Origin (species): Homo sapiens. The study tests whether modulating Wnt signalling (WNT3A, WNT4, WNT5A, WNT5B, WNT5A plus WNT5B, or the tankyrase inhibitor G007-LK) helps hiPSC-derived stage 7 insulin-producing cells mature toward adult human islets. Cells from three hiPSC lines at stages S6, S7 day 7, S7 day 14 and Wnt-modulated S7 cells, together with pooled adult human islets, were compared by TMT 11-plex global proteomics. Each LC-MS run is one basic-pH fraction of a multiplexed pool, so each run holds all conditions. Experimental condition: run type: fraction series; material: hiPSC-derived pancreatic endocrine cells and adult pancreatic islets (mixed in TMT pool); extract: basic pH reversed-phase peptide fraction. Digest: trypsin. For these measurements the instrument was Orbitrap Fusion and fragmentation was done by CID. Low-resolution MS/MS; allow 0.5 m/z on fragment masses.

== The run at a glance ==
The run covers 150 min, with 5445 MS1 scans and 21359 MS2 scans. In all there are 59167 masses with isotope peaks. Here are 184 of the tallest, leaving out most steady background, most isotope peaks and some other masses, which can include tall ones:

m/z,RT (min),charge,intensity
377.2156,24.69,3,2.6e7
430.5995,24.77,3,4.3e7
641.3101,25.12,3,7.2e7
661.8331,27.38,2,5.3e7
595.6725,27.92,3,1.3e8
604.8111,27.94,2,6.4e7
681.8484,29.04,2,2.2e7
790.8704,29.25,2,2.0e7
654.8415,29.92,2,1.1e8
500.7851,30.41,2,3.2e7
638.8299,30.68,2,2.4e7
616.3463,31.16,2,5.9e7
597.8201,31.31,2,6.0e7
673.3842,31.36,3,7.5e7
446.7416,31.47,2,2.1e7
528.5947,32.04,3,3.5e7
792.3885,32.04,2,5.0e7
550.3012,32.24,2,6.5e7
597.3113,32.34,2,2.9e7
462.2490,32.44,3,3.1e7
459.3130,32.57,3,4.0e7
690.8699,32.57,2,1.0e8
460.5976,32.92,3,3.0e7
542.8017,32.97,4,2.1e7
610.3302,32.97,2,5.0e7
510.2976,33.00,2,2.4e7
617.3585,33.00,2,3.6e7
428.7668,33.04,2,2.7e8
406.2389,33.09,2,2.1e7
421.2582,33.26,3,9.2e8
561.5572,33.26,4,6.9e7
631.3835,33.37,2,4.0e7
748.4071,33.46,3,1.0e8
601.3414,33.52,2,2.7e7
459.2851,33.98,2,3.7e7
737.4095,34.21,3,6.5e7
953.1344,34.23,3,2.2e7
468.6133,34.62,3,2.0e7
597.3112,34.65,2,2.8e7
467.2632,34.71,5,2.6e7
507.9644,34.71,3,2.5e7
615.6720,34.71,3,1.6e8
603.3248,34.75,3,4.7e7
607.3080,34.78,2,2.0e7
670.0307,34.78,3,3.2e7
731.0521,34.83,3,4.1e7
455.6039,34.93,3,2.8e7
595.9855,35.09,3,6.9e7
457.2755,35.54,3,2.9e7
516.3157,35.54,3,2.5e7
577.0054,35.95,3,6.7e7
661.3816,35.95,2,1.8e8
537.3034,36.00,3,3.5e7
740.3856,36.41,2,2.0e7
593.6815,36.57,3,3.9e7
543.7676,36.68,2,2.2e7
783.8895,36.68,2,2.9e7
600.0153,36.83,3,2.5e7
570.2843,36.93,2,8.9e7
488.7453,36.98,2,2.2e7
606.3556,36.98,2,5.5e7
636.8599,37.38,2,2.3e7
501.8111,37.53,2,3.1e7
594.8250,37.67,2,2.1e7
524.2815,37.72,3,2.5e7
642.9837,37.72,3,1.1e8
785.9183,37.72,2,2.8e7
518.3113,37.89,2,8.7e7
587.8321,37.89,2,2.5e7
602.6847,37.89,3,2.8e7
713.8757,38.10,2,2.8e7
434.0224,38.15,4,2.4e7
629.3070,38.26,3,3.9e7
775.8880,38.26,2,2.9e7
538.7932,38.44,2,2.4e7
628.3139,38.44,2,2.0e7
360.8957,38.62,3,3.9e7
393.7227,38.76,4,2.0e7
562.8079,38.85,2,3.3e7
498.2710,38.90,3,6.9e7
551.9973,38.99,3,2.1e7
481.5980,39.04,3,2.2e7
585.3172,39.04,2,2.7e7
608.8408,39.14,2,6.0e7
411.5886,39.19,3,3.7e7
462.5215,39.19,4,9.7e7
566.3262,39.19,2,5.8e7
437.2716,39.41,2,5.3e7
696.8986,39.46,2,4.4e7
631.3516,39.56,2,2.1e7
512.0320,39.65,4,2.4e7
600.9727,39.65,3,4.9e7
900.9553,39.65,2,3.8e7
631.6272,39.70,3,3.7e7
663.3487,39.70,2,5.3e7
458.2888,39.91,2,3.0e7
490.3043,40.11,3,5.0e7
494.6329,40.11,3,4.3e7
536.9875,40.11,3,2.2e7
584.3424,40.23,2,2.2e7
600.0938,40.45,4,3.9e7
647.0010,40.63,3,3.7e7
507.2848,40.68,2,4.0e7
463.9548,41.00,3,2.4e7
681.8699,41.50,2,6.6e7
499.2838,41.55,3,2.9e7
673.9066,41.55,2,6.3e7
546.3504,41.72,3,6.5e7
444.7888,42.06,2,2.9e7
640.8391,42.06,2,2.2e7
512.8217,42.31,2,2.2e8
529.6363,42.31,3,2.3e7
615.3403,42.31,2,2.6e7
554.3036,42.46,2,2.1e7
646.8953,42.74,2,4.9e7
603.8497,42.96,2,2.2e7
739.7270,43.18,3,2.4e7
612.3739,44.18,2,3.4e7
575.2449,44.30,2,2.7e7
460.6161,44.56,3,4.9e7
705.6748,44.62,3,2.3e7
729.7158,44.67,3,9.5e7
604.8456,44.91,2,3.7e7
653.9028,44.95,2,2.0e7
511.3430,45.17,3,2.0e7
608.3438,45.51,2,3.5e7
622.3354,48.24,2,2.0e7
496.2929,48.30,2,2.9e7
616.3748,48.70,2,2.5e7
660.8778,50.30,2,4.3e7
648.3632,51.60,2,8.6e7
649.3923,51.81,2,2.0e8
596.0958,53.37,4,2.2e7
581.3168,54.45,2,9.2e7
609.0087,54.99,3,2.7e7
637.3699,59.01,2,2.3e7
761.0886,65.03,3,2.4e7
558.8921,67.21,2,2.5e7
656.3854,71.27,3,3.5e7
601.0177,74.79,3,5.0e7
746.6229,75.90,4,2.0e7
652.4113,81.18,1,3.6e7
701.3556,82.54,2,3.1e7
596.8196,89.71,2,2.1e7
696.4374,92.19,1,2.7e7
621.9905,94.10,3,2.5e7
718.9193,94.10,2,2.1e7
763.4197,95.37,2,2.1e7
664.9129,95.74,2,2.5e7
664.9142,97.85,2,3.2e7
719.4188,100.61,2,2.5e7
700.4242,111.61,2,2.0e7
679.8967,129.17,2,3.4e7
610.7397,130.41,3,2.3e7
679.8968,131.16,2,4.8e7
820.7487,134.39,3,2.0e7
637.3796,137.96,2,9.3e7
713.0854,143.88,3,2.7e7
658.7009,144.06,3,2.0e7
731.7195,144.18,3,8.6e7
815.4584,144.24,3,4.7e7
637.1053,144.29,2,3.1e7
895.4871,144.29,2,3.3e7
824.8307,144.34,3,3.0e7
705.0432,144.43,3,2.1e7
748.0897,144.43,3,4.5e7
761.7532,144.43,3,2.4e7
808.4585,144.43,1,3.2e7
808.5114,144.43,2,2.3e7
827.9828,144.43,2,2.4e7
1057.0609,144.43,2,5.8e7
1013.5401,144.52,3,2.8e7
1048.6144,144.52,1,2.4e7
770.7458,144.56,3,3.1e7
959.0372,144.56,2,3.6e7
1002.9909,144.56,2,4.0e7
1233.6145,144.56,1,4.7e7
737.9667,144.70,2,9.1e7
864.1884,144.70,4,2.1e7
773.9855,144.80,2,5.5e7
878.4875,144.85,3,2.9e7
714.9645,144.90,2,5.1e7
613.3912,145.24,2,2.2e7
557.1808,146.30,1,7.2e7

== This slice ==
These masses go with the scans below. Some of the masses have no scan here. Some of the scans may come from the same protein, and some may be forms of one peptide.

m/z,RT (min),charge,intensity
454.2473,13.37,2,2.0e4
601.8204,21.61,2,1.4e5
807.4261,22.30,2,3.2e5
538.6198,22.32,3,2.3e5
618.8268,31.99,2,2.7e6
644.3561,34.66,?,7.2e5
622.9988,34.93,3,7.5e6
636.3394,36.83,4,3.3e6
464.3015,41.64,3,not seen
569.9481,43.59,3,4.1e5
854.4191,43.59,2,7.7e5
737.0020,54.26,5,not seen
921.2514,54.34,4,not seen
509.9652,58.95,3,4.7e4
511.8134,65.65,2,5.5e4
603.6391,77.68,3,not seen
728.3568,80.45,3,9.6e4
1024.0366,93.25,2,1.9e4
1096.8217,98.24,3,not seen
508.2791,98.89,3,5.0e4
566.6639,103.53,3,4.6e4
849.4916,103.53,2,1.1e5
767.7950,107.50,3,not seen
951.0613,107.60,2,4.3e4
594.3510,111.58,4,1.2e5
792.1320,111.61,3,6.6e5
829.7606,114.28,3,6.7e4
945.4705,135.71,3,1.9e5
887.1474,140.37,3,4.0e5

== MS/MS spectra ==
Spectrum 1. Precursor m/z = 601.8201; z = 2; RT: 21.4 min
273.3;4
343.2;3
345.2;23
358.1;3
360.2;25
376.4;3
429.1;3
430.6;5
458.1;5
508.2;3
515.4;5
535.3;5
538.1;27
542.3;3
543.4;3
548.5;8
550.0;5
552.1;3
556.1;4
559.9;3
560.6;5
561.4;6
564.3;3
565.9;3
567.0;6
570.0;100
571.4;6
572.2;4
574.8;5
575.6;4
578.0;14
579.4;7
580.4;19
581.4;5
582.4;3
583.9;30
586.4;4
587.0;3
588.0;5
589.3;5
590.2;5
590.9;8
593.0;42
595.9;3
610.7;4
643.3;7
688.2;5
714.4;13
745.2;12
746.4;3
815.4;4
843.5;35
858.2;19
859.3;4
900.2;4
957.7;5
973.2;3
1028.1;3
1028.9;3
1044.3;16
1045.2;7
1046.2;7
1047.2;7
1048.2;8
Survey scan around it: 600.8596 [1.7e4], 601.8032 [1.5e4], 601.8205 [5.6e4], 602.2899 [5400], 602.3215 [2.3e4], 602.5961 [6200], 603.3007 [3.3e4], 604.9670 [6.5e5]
Plausible peptides:
  [TMT6plex]-DLGGAAEGGAR | 99%
Source protein: NLR family member X1 (NLRX1, Q86UT6)
Fragment annotation:
* 593.0 = p-H2O 2+
* 843.5 = b7
* 360.2 = y4
* 345.2 = b1
* 858.2 = y10
* 714.4 = b6
* 745.2 = y9
* 643.3 = b5
* 458.1 = b2
* 515.4 = b3
* 859.3 = y10 13C
* 343.2 = y4-NH3
* 542.3 = y6-H2O

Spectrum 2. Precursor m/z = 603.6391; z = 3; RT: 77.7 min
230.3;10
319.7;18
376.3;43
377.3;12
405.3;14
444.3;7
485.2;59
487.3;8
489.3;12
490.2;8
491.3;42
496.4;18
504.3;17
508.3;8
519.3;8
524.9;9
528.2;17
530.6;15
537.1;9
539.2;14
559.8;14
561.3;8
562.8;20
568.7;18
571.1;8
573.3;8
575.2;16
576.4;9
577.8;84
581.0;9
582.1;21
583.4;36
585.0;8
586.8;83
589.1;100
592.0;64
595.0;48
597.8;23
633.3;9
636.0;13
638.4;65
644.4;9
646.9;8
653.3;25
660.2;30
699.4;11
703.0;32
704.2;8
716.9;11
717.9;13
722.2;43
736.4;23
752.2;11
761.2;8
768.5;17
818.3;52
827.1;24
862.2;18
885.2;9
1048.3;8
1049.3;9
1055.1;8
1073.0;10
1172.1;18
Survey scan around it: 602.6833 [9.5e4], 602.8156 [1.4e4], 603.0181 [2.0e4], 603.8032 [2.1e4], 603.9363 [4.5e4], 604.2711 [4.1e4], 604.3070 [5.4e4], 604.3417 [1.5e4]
Plausible peptides:
  [TMT6plex]-GSLDPYEGQEVMVR | 90%
Source protein: Platelet-activating factor acetylhydrolase 2, cytoplasmic (PAFAH2, Q99487)
Fragment annotation:
* 589.1 = b9 2+
* 818.3 = b13 2+ or y7
* 703.0 = b11 2+
* 597.8 = p-H2O 3+
* 496.4 = b7 2+
* 504.3 = y4
* 768.5 = b12 2+
* 405.3 = y3
* 699.4 = b5
* 644.4 = b10-H2O 2+
* 524.9 = b8 2+
* 633.3 = y5
* 761.2 = y6

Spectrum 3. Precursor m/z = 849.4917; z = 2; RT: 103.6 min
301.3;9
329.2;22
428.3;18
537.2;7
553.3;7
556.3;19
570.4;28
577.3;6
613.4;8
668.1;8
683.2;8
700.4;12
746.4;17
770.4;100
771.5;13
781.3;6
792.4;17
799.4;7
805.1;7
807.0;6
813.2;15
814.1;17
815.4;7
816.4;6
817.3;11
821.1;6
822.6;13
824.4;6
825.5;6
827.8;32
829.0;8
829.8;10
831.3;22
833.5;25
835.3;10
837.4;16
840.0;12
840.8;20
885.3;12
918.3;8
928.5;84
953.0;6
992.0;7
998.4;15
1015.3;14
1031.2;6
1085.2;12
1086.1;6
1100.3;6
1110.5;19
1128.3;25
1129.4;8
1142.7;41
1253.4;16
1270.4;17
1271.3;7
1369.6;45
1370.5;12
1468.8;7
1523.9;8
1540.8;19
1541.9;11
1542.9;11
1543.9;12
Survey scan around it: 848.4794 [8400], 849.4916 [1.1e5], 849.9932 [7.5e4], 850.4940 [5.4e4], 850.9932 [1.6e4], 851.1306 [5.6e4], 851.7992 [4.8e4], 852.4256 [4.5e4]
Plausible peptides:
  [TMT6plex]-VVQGSLDSLPQAVR | 99%
Source protein: Phosphoenolpyruvate carboxykinase, cytosolic [GTP] (PCK1, P35558)
Fragment annotation:
* 770.4 = y7
* 928.5 = b7
* 1369.6 = y13
* 1142.7 = y11
* 570.4 = y5
* 329.2 = b1
* 556.3 = b3
* 1110.5 = b9-H2O
* 428.3 = b2
* 1270.4 = y12
* 998.4 = y9 or b8-NH3
* 1015.3 = b8
* 771.5 = y7 13C
* 1370.5 = y13 13C
* 885.3 = y8
* 700.4 = b5
* 301.3 = a1
* 1523.9 = b13
* 683.2 = y6 or b5-NH3
* 613.4 = b4
* 1271.3 = y12 13C
* 553.3 = y5-NH3

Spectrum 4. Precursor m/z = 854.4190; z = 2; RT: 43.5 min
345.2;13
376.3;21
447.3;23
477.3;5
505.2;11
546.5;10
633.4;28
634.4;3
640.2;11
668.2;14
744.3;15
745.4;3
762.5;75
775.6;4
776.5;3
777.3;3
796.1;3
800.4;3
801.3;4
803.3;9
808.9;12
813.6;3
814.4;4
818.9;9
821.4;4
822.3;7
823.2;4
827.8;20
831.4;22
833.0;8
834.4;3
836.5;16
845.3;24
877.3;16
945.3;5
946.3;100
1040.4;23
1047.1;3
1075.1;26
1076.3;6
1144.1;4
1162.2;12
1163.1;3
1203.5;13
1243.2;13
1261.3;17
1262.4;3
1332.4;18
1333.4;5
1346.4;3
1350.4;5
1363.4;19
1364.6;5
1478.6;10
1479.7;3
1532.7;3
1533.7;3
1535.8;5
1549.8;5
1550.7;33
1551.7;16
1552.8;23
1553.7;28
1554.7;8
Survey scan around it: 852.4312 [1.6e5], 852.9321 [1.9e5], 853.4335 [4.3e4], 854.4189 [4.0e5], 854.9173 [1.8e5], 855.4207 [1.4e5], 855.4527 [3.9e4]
Plausible peptides:
  [TMT6plex]-DC[Carbamidomethyl]YYDESVAK[TMT6plex] | 99%
Source protein: Laminin subunit alpha-1 (LAMA1, P25391)
Fragment annotation:
* 946.3 = b5
* 762.5 = y5
* 633.4 = y4
* 1075.1 = b6
* 845.3 = p-H2O 2+
* 447.3 = y2
* 1040.4 = y7
* 831.4 = b4
* 376.3 = y1
* 1363.4 = y9
* 1332.4 = b9
* 1261.3 = b8
* 877.3 = y6
* 744.3 = y5-H2O
* 668.2 = b3
* 1203.5 = y8
* 345.2 = b1
* 1162.2 = b7
* 505.2 = b2
* 640.2 = a3
* 546.5 = y3
* 803.3 = a4
* 1076.3 = b6 13C
* 1333.4 = b9 13C
* 1364.6 = y9 13C
* 477.3 = a2
* 1163.1 = b7 13C
* 1262.4 = b8 13C
* 1346.4 = y9-NH3
* 634.4 = y4 13C

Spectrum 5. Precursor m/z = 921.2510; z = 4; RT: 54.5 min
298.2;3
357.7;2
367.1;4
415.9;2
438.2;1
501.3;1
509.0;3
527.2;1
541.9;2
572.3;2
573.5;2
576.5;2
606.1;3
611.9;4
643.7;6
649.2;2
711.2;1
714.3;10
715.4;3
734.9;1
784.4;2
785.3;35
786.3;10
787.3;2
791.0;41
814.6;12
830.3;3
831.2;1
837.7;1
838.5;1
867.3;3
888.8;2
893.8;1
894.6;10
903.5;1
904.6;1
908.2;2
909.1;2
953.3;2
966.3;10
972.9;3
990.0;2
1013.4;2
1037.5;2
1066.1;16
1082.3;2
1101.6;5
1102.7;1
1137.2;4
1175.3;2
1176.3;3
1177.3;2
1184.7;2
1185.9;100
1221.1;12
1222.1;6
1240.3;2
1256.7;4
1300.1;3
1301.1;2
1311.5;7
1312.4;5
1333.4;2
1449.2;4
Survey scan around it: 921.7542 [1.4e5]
Plausible peptides:
  [TMT6plex]-AAEAAAAPAESAAPAAGEEPSK[TMT6plex]EEGEPK[TMT6plex]K[TMT6plex] via the M+1 peak | 99%
Source protein: Brain acid soluble protein 1 (BASP1, P80723)
Fragment annotation:
* 1185.9 = y16 2+
* 791.0 = y16 3+
* 785.3 = b7
* 1066.1 = y13 2+
* 1221.1 = y17 2+
* 814.6 = y17 3+
* 714.3 = b6
* 966.3 = y22 3+
* 786.3 = b7 13C
* 1311.5 = b13
* 1101.6 = y14 2+
* 1312.4 = b13 13C
* 1137.2 = y15 2+
* 367.1 = y2 2+
* 1300.1 = y19 2+
* 867.3 = y19 3+
* 509.0 = y5 2+
* 830.3 = y3
* 572.3 = b4
* 831.2 = y3 13C

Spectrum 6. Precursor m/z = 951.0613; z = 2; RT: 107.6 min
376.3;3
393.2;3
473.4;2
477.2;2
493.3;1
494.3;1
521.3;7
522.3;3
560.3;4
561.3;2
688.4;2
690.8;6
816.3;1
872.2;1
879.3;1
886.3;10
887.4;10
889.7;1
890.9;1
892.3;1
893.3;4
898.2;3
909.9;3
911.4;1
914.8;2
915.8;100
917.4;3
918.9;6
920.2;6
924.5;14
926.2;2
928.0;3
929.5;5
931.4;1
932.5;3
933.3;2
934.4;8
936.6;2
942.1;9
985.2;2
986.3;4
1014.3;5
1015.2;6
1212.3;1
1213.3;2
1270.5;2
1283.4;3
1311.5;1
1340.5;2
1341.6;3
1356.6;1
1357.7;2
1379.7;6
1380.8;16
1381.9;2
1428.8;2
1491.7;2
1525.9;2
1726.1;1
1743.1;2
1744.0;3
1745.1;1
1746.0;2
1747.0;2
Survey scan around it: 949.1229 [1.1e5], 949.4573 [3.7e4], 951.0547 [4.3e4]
Plausible peptides: unidentified

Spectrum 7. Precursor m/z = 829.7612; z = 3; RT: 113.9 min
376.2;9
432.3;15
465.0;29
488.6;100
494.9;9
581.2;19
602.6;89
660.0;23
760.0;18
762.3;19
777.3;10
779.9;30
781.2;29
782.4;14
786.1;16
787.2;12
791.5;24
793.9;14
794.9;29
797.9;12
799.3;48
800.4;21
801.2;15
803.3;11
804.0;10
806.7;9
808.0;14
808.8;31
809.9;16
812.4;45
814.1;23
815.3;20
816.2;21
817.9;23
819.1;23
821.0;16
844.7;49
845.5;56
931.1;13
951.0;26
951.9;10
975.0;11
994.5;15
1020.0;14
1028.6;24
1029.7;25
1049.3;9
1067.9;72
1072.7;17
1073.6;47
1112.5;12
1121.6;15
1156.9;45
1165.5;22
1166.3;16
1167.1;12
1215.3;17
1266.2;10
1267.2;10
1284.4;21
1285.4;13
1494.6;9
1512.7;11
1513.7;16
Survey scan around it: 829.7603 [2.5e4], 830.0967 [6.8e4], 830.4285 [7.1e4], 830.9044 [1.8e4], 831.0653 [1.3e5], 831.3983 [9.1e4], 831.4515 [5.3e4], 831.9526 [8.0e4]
Plausible peptides: no confident match

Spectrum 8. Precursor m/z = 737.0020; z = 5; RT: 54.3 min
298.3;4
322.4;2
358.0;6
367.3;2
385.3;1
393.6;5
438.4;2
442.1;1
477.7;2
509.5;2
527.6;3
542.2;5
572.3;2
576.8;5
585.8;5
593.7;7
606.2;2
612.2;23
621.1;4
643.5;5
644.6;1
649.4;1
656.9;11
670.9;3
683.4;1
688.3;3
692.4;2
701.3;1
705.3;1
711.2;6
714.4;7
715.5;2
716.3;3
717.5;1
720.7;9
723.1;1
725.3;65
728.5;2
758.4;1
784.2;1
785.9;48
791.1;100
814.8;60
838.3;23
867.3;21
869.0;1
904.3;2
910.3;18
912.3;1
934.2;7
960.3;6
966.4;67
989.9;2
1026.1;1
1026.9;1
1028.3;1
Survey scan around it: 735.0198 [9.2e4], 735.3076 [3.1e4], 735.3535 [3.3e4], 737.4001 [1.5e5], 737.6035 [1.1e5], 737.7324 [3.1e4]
Plausible peptides:
  [TMT6plex]-AAEAAAAPAESAAPAAGEEPSK[TMT6plex]EEGEPK[TMT6plex]K[TMT6plex] | 99%
Source protein: Brain acid soluble protein 1 (BASP1, P80723)
Fragment annotation:
* 791.1 = y16 3+
* 966.4 = y22 3+
* 814.8 = y17 3+
* 785.9 = b7
* 838.3 = y18 3+
* 867.3 = y19 3+
* 910.3 = y20 3+
* 714.4 = b6
* 643.5 = b5
* 715.5 = b6 13C
* 572.3 = b4
* 644.6 = b5 13C

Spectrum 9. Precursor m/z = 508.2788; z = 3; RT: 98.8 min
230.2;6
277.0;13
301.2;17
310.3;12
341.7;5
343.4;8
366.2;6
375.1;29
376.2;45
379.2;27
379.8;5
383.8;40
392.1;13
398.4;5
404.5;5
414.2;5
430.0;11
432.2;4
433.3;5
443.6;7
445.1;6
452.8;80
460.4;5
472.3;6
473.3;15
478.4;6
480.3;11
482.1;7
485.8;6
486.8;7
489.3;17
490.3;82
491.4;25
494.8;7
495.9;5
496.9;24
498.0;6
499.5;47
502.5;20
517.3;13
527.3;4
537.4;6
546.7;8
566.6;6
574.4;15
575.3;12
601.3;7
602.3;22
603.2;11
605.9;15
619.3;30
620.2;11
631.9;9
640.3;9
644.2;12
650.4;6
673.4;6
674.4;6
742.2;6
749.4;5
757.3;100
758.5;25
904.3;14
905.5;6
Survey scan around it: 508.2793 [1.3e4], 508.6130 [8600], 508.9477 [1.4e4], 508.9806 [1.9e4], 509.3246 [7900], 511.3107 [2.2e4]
Plausible peptides:
  [TMT6plex]-EEMFHMLK[TMT6plex] | 90%
Source protein: Calaxin (CLXN, Q9HAE3)
Fragment annotation:
* 757.3 = y4
* 452.8 = y5 2+
* 376.2 = y1
* 383.8 = b4 2+
* 619.3 = b3
* 379.2 = y4 2+
* 758.5 = y4 13C
* 602.3 = y3-H2O
* 502.5 = p-H2O 3+
* 489.3 = y2
* 574.4 = b7 2+
* 904.3 = y5
* 603.2 = y3-H2O 13C
* 601.3 = b3-H2O
* 472.3 = y2-NH3
* 905.5 = y5 13C

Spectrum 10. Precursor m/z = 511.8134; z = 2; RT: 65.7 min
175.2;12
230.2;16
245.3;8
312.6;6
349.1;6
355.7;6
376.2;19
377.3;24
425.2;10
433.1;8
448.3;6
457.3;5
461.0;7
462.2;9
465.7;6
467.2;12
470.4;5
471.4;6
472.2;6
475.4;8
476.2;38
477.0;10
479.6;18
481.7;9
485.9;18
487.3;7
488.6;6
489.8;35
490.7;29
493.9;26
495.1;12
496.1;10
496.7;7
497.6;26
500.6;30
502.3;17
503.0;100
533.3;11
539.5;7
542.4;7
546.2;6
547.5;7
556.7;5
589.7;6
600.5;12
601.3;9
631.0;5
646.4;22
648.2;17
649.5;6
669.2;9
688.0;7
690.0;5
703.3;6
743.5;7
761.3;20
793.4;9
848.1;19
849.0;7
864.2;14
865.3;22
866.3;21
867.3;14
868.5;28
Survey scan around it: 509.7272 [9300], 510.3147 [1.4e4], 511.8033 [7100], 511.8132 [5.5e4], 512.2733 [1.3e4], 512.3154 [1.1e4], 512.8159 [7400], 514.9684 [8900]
Plausible peptides:
  [TMT6plex]-FLGTLSR | 99%
Source protein: Ras-responsive element-binding protein 1 (RREB1, Q92766)
Fragment annotation:
* 503.0 = p-H2O 2+
* 476.2 = y4
* 377.3 = b1
* 646.4 = y6
* 761.3 = b5
* 648.2 = b4
* 175.2 = y1
* 533.3 = y5
* 477.0 = y4 13C
* 462.2 = a2
* 547.5 = b3
* 743.5 = b5-H2O
* 472.2 = b2-H2O
* 349.1 = a1

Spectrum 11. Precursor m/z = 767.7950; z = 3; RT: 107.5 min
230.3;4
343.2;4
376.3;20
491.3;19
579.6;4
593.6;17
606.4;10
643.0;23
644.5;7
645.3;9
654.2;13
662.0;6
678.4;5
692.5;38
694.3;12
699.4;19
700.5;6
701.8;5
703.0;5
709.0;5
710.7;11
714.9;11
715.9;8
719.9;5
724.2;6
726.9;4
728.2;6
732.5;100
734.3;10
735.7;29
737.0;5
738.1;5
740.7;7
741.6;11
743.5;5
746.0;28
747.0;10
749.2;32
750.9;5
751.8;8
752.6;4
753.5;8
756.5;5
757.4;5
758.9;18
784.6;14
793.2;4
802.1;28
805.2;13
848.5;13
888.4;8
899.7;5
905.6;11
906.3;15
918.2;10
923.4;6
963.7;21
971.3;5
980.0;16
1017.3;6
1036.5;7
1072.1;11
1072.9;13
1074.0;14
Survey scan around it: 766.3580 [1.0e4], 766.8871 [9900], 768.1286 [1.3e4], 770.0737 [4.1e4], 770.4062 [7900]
Plausible peptides:
  [TMT6plex]-IIAGDK[TMT6plex]EVVIAQN[Deamidated]DK[TMT6plex] | 98%
Source protein: Protein transport protein Sec31A (SEC31A, O94979)
Fragment annotation:
* 692.5 = b9 2+
* 749.2 = b10 2+
* 802.1 = y10 2+
* 643.0 = b8 2+
* 963.7 = b14 2+
* 376.3 = y1
* 699.4 = b5
* 491.3 = y2
* 593.6 = b7 2+
* 980.0 = y14 2+
* 906.3 = b13 2+
* 784.6 = b11 2+
* 848.5 = b12 2+
* 805.2 = y5
* 734.3 = y4
* 606.4 = y3
* 888.4 = y12 2+
* 923.4 = y13 2+
* 700.5 = b5 13C
* 343.2 = b1

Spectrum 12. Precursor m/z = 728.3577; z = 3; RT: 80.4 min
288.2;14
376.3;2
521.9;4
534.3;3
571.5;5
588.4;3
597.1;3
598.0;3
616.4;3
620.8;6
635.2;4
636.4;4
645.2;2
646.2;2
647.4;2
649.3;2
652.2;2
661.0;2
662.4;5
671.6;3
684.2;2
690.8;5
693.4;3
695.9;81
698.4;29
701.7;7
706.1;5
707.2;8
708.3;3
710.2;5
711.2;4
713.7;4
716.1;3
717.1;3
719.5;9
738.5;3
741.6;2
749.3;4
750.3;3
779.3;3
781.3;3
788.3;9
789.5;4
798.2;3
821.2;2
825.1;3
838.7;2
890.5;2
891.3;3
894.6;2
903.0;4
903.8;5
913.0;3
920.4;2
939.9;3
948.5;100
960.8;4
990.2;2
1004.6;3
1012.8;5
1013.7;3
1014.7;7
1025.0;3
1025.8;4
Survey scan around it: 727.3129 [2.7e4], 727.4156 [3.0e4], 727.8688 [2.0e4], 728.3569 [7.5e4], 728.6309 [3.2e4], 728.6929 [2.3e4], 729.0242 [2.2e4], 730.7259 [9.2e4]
Plausible peptides:
  [TMT6plex]-EAWYREESDSLGQDLR | 99%
Source protein: Death-associated protein kinase 3 (DAPK3, O43293)
Fragment annotation:
* 948.5 = b14 2+
* 698.4 = b9 2+
* 288.2 = y2
* 788.3 = y7
* 789.5 = y7 13C
* 779.3 = b4

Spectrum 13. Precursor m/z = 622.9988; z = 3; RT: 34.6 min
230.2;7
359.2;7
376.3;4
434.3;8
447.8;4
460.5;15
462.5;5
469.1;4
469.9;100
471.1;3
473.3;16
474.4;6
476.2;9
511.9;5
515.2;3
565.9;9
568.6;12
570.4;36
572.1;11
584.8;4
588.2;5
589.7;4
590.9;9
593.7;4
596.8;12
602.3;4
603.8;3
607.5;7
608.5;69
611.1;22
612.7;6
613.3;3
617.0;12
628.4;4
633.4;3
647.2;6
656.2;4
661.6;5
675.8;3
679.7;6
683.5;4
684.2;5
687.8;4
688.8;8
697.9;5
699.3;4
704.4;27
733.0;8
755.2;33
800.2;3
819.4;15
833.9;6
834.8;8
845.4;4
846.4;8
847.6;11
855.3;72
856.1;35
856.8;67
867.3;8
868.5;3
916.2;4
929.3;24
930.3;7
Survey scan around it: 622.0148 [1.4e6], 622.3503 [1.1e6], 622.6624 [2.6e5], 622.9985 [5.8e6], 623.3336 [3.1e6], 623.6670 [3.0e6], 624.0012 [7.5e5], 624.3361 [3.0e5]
Plausible peptides: not identified

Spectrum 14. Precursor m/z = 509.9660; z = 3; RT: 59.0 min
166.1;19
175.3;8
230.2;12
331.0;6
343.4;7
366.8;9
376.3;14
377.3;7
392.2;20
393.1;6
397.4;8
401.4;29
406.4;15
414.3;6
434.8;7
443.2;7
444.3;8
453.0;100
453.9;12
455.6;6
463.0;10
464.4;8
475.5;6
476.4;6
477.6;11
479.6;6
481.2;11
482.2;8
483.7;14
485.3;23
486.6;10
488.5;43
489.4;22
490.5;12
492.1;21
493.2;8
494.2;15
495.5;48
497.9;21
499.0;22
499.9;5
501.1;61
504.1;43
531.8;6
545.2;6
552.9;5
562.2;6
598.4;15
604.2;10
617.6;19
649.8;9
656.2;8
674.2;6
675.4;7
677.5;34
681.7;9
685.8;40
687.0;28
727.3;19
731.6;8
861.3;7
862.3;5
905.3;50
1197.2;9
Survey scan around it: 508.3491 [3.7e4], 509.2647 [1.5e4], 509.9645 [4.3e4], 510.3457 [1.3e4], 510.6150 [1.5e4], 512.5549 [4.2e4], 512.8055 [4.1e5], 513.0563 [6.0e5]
Plausible peptides:
  [TMT6plex]-LAALEQNVERR | 99%
Source protein: Bromodomain adjacent to zinc finger domain protein 2A (BAZ2A, Q9UIF9)
Fragment annotation:
* 504.1 = p-H2O 3+
* 677.5 = b10 2+
* 401.4 = y6 2+
* 485.3 = b3 or b7 2+
* 392.2 = y6-H2O 2+
* 727.3 = b5
* 166.1 = y2 2+
* 598.4 = b4
* 175.3 = y1
* 443.2 = y3-NH3
* 343.4 = b1
* 414.3 = b2

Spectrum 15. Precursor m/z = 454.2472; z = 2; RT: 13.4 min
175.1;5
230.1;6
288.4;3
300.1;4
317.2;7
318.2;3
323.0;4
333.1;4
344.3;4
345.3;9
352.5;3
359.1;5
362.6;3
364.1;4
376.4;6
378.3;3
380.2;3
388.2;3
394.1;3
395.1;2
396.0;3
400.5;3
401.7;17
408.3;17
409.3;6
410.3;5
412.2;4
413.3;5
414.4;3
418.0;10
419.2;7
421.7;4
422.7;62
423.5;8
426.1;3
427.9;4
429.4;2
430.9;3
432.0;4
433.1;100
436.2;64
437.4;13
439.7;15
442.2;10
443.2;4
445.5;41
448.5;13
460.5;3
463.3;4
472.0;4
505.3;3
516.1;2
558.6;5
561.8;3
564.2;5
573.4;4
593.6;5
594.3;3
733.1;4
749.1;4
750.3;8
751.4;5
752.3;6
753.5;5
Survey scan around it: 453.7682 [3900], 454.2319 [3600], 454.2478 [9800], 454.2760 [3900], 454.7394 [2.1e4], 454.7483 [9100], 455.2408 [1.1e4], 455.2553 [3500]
Plausible peptides: unassigned

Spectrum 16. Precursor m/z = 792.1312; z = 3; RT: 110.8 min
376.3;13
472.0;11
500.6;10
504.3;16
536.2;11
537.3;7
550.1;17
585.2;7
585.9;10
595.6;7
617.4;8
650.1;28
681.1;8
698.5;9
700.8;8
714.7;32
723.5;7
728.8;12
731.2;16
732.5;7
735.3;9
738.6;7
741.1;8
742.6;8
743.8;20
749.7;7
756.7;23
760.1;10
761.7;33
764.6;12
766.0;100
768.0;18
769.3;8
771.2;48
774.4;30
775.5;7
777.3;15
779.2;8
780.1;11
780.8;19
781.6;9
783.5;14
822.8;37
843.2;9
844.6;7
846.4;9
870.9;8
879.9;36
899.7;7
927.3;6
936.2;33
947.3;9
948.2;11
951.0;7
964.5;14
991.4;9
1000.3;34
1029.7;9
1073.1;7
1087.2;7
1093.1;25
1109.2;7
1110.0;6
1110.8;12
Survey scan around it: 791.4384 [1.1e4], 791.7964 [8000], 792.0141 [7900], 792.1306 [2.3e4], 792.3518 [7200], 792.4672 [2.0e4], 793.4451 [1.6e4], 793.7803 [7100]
Plausible peptides:
  [TMT6plex]-IK[TMT6plex]LEGVAEETDNLQK[TMT6plex] | 99%
Source protein: Laminin subunit alpha-1 (LAMA1, P25391)
Fragment annotation:
* 822.8 = b11 2+
* 879.9 = b12 2+
* 1000.3 = b14 2+
* 936.2 = b13 2+
* 714.7 = b9 2+
* 650.1 = b8 2+
* 550.1 = b6 2+
* 731.2 = y4
* 504.3 = y2
* 376.3 = y1
* 472.0 = b4 2+
* 500.6 = b5 2+
* 947.3 = y6
* 846.4 = y5
* 617.4 = y3

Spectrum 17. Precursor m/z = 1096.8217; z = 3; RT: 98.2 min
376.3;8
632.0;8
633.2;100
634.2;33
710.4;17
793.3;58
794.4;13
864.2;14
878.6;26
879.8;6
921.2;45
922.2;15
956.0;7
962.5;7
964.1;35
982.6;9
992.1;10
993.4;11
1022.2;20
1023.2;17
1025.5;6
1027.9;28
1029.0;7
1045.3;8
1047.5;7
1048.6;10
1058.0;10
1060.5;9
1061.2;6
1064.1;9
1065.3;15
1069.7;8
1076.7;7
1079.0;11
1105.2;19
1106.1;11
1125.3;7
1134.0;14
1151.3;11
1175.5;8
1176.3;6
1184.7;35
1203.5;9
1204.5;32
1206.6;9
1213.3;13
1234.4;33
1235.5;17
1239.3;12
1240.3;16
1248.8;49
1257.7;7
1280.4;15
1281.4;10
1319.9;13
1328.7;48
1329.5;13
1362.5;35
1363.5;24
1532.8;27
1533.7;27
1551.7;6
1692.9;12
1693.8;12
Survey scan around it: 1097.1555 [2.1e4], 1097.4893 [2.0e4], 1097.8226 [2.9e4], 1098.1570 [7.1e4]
Plausible peptides:
  [TMT6plex]-GTSGDAC[Carbamidomethyl]NLEQGLC[Carbamidomethyl]GC[Carbamidomethyl]VEETGAC[Carbamidomethyl]PC[Carbamidomethyl]K[TMT6plex] | 99%
Source protein: Laminin subunit alpha-1 (LAMA1, P25391)
Fragment annotation:
* 633.2 = y3
* 793.3 = y4
* 1248.8 = b22 2+
* 1328.7 = b23 2+
* 921.2 = y6
* 1184.7 = b20 2+
* 964.1 = y15 2+
* 1362.5 = b11
* 634.2 = y3 13C
* 1234.4 = b10
* 1204.5 = b21-H2O 2+ or b21-NH3 2+
* 1027.9 = y16 2+
* 1532.8 = b13
* 1533.7 = b13 13C
* 878.6 = y13 2+
* 1363.5 = b11 13C
* 1022.2 = y7
* 1105.2 = b9
* 710.4 = b12 2+
* 1235.5 = b10 13C
* 922.2 = y6 13C
* 1280.4 = y9
* 864.2 = y5
* 1134.0 = b19 2+
* 1213.3 = b21 2+
* 794.4 = y4 13C
* 1239.3 = b22-H2O 2+
* 1106.1 = b9 13C
* 1151.3 = y8
* 1281.4 = y9 13C
* 992.1 = b8
* 1060.5 = b18-H2O 2+
* 1069.7 = b18 2+
* 376.3 = y1
* 1175.5 = b20-H2O 2+

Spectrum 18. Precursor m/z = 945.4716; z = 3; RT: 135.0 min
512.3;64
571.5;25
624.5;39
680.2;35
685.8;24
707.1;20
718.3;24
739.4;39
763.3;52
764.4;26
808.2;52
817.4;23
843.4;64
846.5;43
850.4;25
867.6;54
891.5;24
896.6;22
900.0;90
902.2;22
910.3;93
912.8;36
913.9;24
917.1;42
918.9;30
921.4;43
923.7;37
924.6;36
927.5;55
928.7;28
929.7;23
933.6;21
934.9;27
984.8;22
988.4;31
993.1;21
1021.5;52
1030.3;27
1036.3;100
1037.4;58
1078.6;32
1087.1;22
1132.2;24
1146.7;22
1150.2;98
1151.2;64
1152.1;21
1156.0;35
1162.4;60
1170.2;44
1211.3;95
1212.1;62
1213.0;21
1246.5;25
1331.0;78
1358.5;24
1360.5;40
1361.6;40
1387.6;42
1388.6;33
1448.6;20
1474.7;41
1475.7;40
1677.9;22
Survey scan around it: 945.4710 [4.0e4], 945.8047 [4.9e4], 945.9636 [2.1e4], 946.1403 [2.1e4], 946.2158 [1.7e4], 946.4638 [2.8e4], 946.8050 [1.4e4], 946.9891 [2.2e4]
Plausible peptides:
  [TMT6plex]-LFGTDGTDNPLSGGDQYQNITVHR | 99%
Source protein: X-ray repair cross-complementing protein 5 (XRCC5, P13010)
Fragment annotation:
* 1036.3 = y19 2+ or b8
* 900.0 = y16 2+
* 1331.0 = b23 2+
* 843.4 = y15 2+
* 512.3 = y4
* 1162.4 = b20 2+
* 867.6 = y7
* 763.3 = b5
* 921.4 = b7
* 1387.6 = y12
* 1474.7 = y13
* 1361.6 = b11 13C
* 1360.5 = b11
* 1475.7 = y13 13C
* 739.4 = y6
* 1388.6 = y12 13C
* 1030.3 = y8
* 764.4 = b5 13C
* 850.4 = y7-NH3
* 1246.5 = y23 2+
* 984.8 = b17 2+

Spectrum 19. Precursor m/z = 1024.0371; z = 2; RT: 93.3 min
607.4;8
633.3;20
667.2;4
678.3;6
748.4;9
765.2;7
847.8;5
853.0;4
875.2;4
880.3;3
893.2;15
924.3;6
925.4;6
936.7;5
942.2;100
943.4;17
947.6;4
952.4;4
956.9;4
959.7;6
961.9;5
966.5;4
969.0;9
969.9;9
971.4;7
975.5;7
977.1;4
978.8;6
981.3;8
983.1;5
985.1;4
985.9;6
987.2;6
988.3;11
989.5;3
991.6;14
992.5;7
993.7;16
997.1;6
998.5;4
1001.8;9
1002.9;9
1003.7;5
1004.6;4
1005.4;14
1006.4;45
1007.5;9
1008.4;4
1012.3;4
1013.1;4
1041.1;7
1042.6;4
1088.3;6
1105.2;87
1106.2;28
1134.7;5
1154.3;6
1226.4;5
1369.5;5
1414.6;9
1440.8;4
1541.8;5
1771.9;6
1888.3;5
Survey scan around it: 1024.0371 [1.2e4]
Plausible peptides:
  [TMT6plex]-YLTASQLVPPDNQDTR | 99%
Source protein: Phosphatidylinositol 4-kinase alpha (PI4KA, P42356)
Fragment annotation:
* 942.2 = y8
* 1105.2 = b8
* 1006.4 = b7
* 1106.2 = b8 13C
* 633.3 = y5
* 943.4 = y8 13C
* 893.2 = b6
* 988.3 = b7-H2O
* 1414.6 = b11
* 1007.5 = b7 13C
* 765.2 = b5
* 678.3 = b4
* 924.3 = y8-H2O
* 1154.3 = y10
* 1369.5 = y12
* 875.2 = b6-H2O
* 989.5 = b7-NH3

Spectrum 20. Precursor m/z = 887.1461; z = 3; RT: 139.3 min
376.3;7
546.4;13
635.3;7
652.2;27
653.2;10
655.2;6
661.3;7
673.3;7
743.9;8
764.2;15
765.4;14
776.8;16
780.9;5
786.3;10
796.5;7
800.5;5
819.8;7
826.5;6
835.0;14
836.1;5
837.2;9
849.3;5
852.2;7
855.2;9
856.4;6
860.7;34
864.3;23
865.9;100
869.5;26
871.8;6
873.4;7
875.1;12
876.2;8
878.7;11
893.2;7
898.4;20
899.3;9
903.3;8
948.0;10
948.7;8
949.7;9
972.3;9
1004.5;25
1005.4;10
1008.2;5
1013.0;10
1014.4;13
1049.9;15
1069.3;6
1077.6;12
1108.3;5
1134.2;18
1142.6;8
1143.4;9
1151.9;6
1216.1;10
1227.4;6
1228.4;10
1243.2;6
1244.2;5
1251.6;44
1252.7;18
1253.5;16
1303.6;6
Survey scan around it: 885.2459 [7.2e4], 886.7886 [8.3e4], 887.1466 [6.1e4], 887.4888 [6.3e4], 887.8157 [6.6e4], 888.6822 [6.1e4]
Plausible peptides:
  [TMT6plex]-YGSDIVPFSK[TMT6plex]VDEEQMK[TMT6plex] | 99%
Source protein: X-ray repair cross-complementing protein 5 (XRCC5, P13010)
Fragment annotation:
* 652.2 = b4
* 864.3 = b6
* 898.4 = y11 2+
* 1134.2 = y16 2+
* 776.8 = b10 2+ or y9 2+
* 764.2 = y4
* 875.1 = b12-H2O 2+
* 1013.0 = b14 2+
* 948.0 = y12 2+
* 653.2 = b4 13C
* 1142.6 = b16 2+
* 376.3 = y1
* 893.2 = y5
* 635.3 = y3
* 826.5 = b11 2+
* 1108.3 = b8

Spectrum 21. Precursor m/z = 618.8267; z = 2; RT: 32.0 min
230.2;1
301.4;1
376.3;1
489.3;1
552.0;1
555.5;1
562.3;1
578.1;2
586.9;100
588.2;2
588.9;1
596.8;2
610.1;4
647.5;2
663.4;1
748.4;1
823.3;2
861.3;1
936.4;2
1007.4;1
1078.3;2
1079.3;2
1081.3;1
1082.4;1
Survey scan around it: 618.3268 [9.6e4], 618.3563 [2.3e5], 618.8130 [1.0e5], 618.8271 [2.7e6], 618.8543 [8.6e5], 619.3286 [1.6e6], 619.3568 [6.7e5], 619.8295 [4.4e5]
Plausible peptides:
  [TMT6plex]-M[Oxidation]LEENLSR | 60%
Source protein: Laminin subunit alpha-1 (LAMA1, P25391), if the peptide is right
Fragment annotation: none made

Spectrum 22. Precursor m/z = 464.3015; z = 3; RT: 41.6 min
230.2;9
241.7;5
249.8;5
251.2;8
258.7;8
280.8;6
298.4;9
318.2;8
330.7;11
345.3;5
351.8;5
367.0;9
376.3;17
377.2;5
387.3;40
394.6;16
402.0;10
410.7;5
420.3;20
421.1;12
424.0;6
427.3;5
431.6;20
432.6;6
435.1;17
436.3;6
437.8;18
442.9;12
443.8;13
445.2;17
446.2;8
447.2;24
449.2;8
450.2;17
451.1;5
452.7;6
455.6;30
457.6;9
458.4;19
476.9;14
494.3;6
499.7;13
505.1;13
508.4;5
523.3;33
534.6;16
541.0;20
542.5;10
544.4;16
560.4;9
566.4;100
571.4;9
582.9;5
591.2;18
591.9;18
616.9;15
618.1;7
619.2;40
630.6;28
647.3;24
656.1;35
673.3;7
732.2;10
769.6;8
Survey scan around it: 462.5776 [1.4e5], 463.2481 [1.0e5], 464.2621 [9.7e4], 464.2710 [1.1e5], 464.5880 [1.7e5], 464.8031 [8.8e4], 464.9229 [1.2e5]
Plausible peptides: no peptide assigned

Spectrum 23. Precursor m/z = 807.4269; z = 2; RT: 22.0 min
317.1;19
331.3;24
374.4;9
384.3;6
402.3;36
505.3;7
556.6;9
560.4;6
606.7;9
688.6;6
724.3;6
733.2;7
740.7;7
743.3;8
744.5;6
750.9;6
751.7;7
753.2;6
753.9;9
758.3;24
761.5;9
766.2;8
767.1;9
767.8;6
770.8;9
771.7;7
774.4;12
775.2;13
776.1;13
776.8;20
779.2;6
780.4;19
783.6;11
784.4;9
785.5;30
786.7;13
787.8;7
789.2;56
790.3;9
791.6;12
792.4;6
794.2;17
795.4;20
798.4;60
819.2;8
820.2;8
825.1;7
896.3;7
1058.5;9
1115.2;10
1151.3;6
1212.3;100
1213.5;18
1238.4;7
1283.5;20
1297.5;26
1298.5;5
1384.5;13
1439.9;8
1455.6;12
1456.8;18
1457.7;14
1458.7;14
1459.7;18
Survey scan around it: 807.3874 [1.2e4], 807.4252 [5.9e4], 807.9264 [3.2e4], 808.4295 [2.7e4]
Plausible peptides:
  [TMT6plex]-TAPGPATTQAGDAAR | 99%
Source protein: Synaptogyrin-3 (SYNGR3, O43761)
Fragment annotation:
* 1212.3 = y13
* 798.4 = p-H2O 2+
* 789.2 = y8
* 402.3 = b2
* 1297.5 = b12
* 331.3 = b1
* 1283.5 = y14
* 317.1 = y3
* 1213.5 = y13 13C
* 1058.5 = y11
* 606.7 = y13 2+
* 790.3 = y8 13C
* 1439.9 = b14
* 384.3 = b2-H2O
* 724.3 = b6
* 1298.5 = b12 13C

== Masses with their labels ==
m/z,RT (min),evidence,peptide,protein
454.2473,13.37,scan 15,not assigned,-
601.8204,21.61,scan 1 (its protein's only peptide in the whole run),[TMT6plex]-DLGGAAEGGAR,NLRX1 (rests on one peptide)
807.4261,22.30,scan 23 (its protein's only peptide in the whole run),[TMT6plex]-TAPGPATTQAGDAAR,SYNGR3 (rests on one peptide)
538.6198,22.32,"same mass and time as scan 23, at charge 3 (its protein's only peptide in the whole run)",[TMT6plex]-TAPGPATTQAGDAAR,SYNGR3 (rests on one peptide)
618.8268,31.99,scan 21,[TMT6plex]-M[Oxidation]LEENLSR (uncertain),"LAMA1, if the peptide is right"
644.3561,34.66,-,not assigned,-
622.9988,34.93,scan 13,not assigned,-
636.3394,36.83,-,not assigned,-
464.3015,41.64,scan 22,not assigned,-
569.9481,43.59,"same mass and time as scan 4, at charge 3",[TMT6plex]-DC[Carbamidomethyl]YYDESVAK[TMT6plex],LAMA1
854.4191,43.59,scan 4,[TMT6plex]-DC[Carbamidomethyl]YYDESVAK[TMT6plex],LAMA1
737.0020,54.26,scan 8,[TMT6plex]-AAEAAAAPAESAAPAAGEEPSK[TMT6plex]EEGEPK[TMT6plex]K[TMT6plex],BASP1
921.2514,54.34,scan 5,[TMT6plex]-AAEAAAAPAESAAPAAGEEPSK[TMT6plex]EEGEPK[TMT6plex]K[TMT6plex] via the M+1 peak,BASP1
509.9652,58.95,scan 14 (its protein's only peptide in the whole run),[TMT6plex]-LAALEQNVERR,BAZ2A (rests on one peptide)
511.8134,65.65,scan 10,[TMT6plex]-FLGTLSR,RREB1
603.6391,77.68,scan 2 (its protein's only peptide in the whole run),[TMT6plex]-GSLDPYEGQEVMVR,PAFAH2 (rests on one peptide)
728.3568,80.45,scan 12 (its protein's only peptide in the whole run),[TMT6plex]-EAWYREESDSLGQDLR,DAPK3 (rests on one peptide)
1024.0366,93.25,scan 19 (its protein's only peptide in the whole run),[TMT6plex]-YLTASQLVPPDNQDTR,PI4KA (rests on one peptide)
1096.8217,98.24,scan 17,[TMT6plex]-GTSGDAC[Carbamidomethyl]NLEQGLC[Carbamidomethyl]GC[Carbamidomethyl]VEETGAC[Carbamidomethyl]PC[Carbamidomethyl]K[TMT6plex],LAMA1
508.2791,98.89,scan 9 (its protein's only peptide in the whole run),[TMT6plex]-EEMFHMLK[TMT6plex],CLXN (rests on one peptide)
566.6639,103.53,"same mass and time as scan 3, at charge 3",[TMT6plex]-VVQGSLDSLPQAVR,PCK1
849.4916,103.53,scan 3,[TMT6plex]-VVQGSLDSLPQAVR,PCK1
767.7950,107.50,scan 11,[TMT6plex]-IIAGDK[TMT6plex]EVVIAQN[Deamidated]DK[TMT6plex],SEC31A
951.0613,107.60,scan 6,not assigned,-
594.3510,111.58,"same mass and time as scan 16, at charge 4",[TMT6plex]-IK[TMT6plex]LEGVAEETDNLQK[TMT6plex],LAMA1
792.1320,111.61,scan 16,[TMT6plex]-IK[TMT6plex]LEGVAEETDNLQK[TMT6plex],LAMA1
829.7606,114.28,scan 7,not assigned,-
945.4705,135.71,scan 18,[TMT6plex]-LFGTDGTDNPLSGGDQYQNITVHR,XRCC5
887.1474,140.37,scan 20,[TMT6plex]-YGSDIVPFSK[TMT6plex]VDEEQMK[TMT6plex],XRCC5

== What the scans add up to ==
- Scans 4, 16 and 17: 3 peptides of Laminin subunit alpha-1 (LAMA1, P25391). These scans cover residues 335-344, 1096-1121 and 1617-1631 of its 3075 residues. Scan 21 may belong here too.
- Scans 18 and 20: 2 peptides of X-ray repair cross-complementing protein 5 (XRCC5, P13010). These scans cover residues 58-81 and 316-332 of its 732 residues.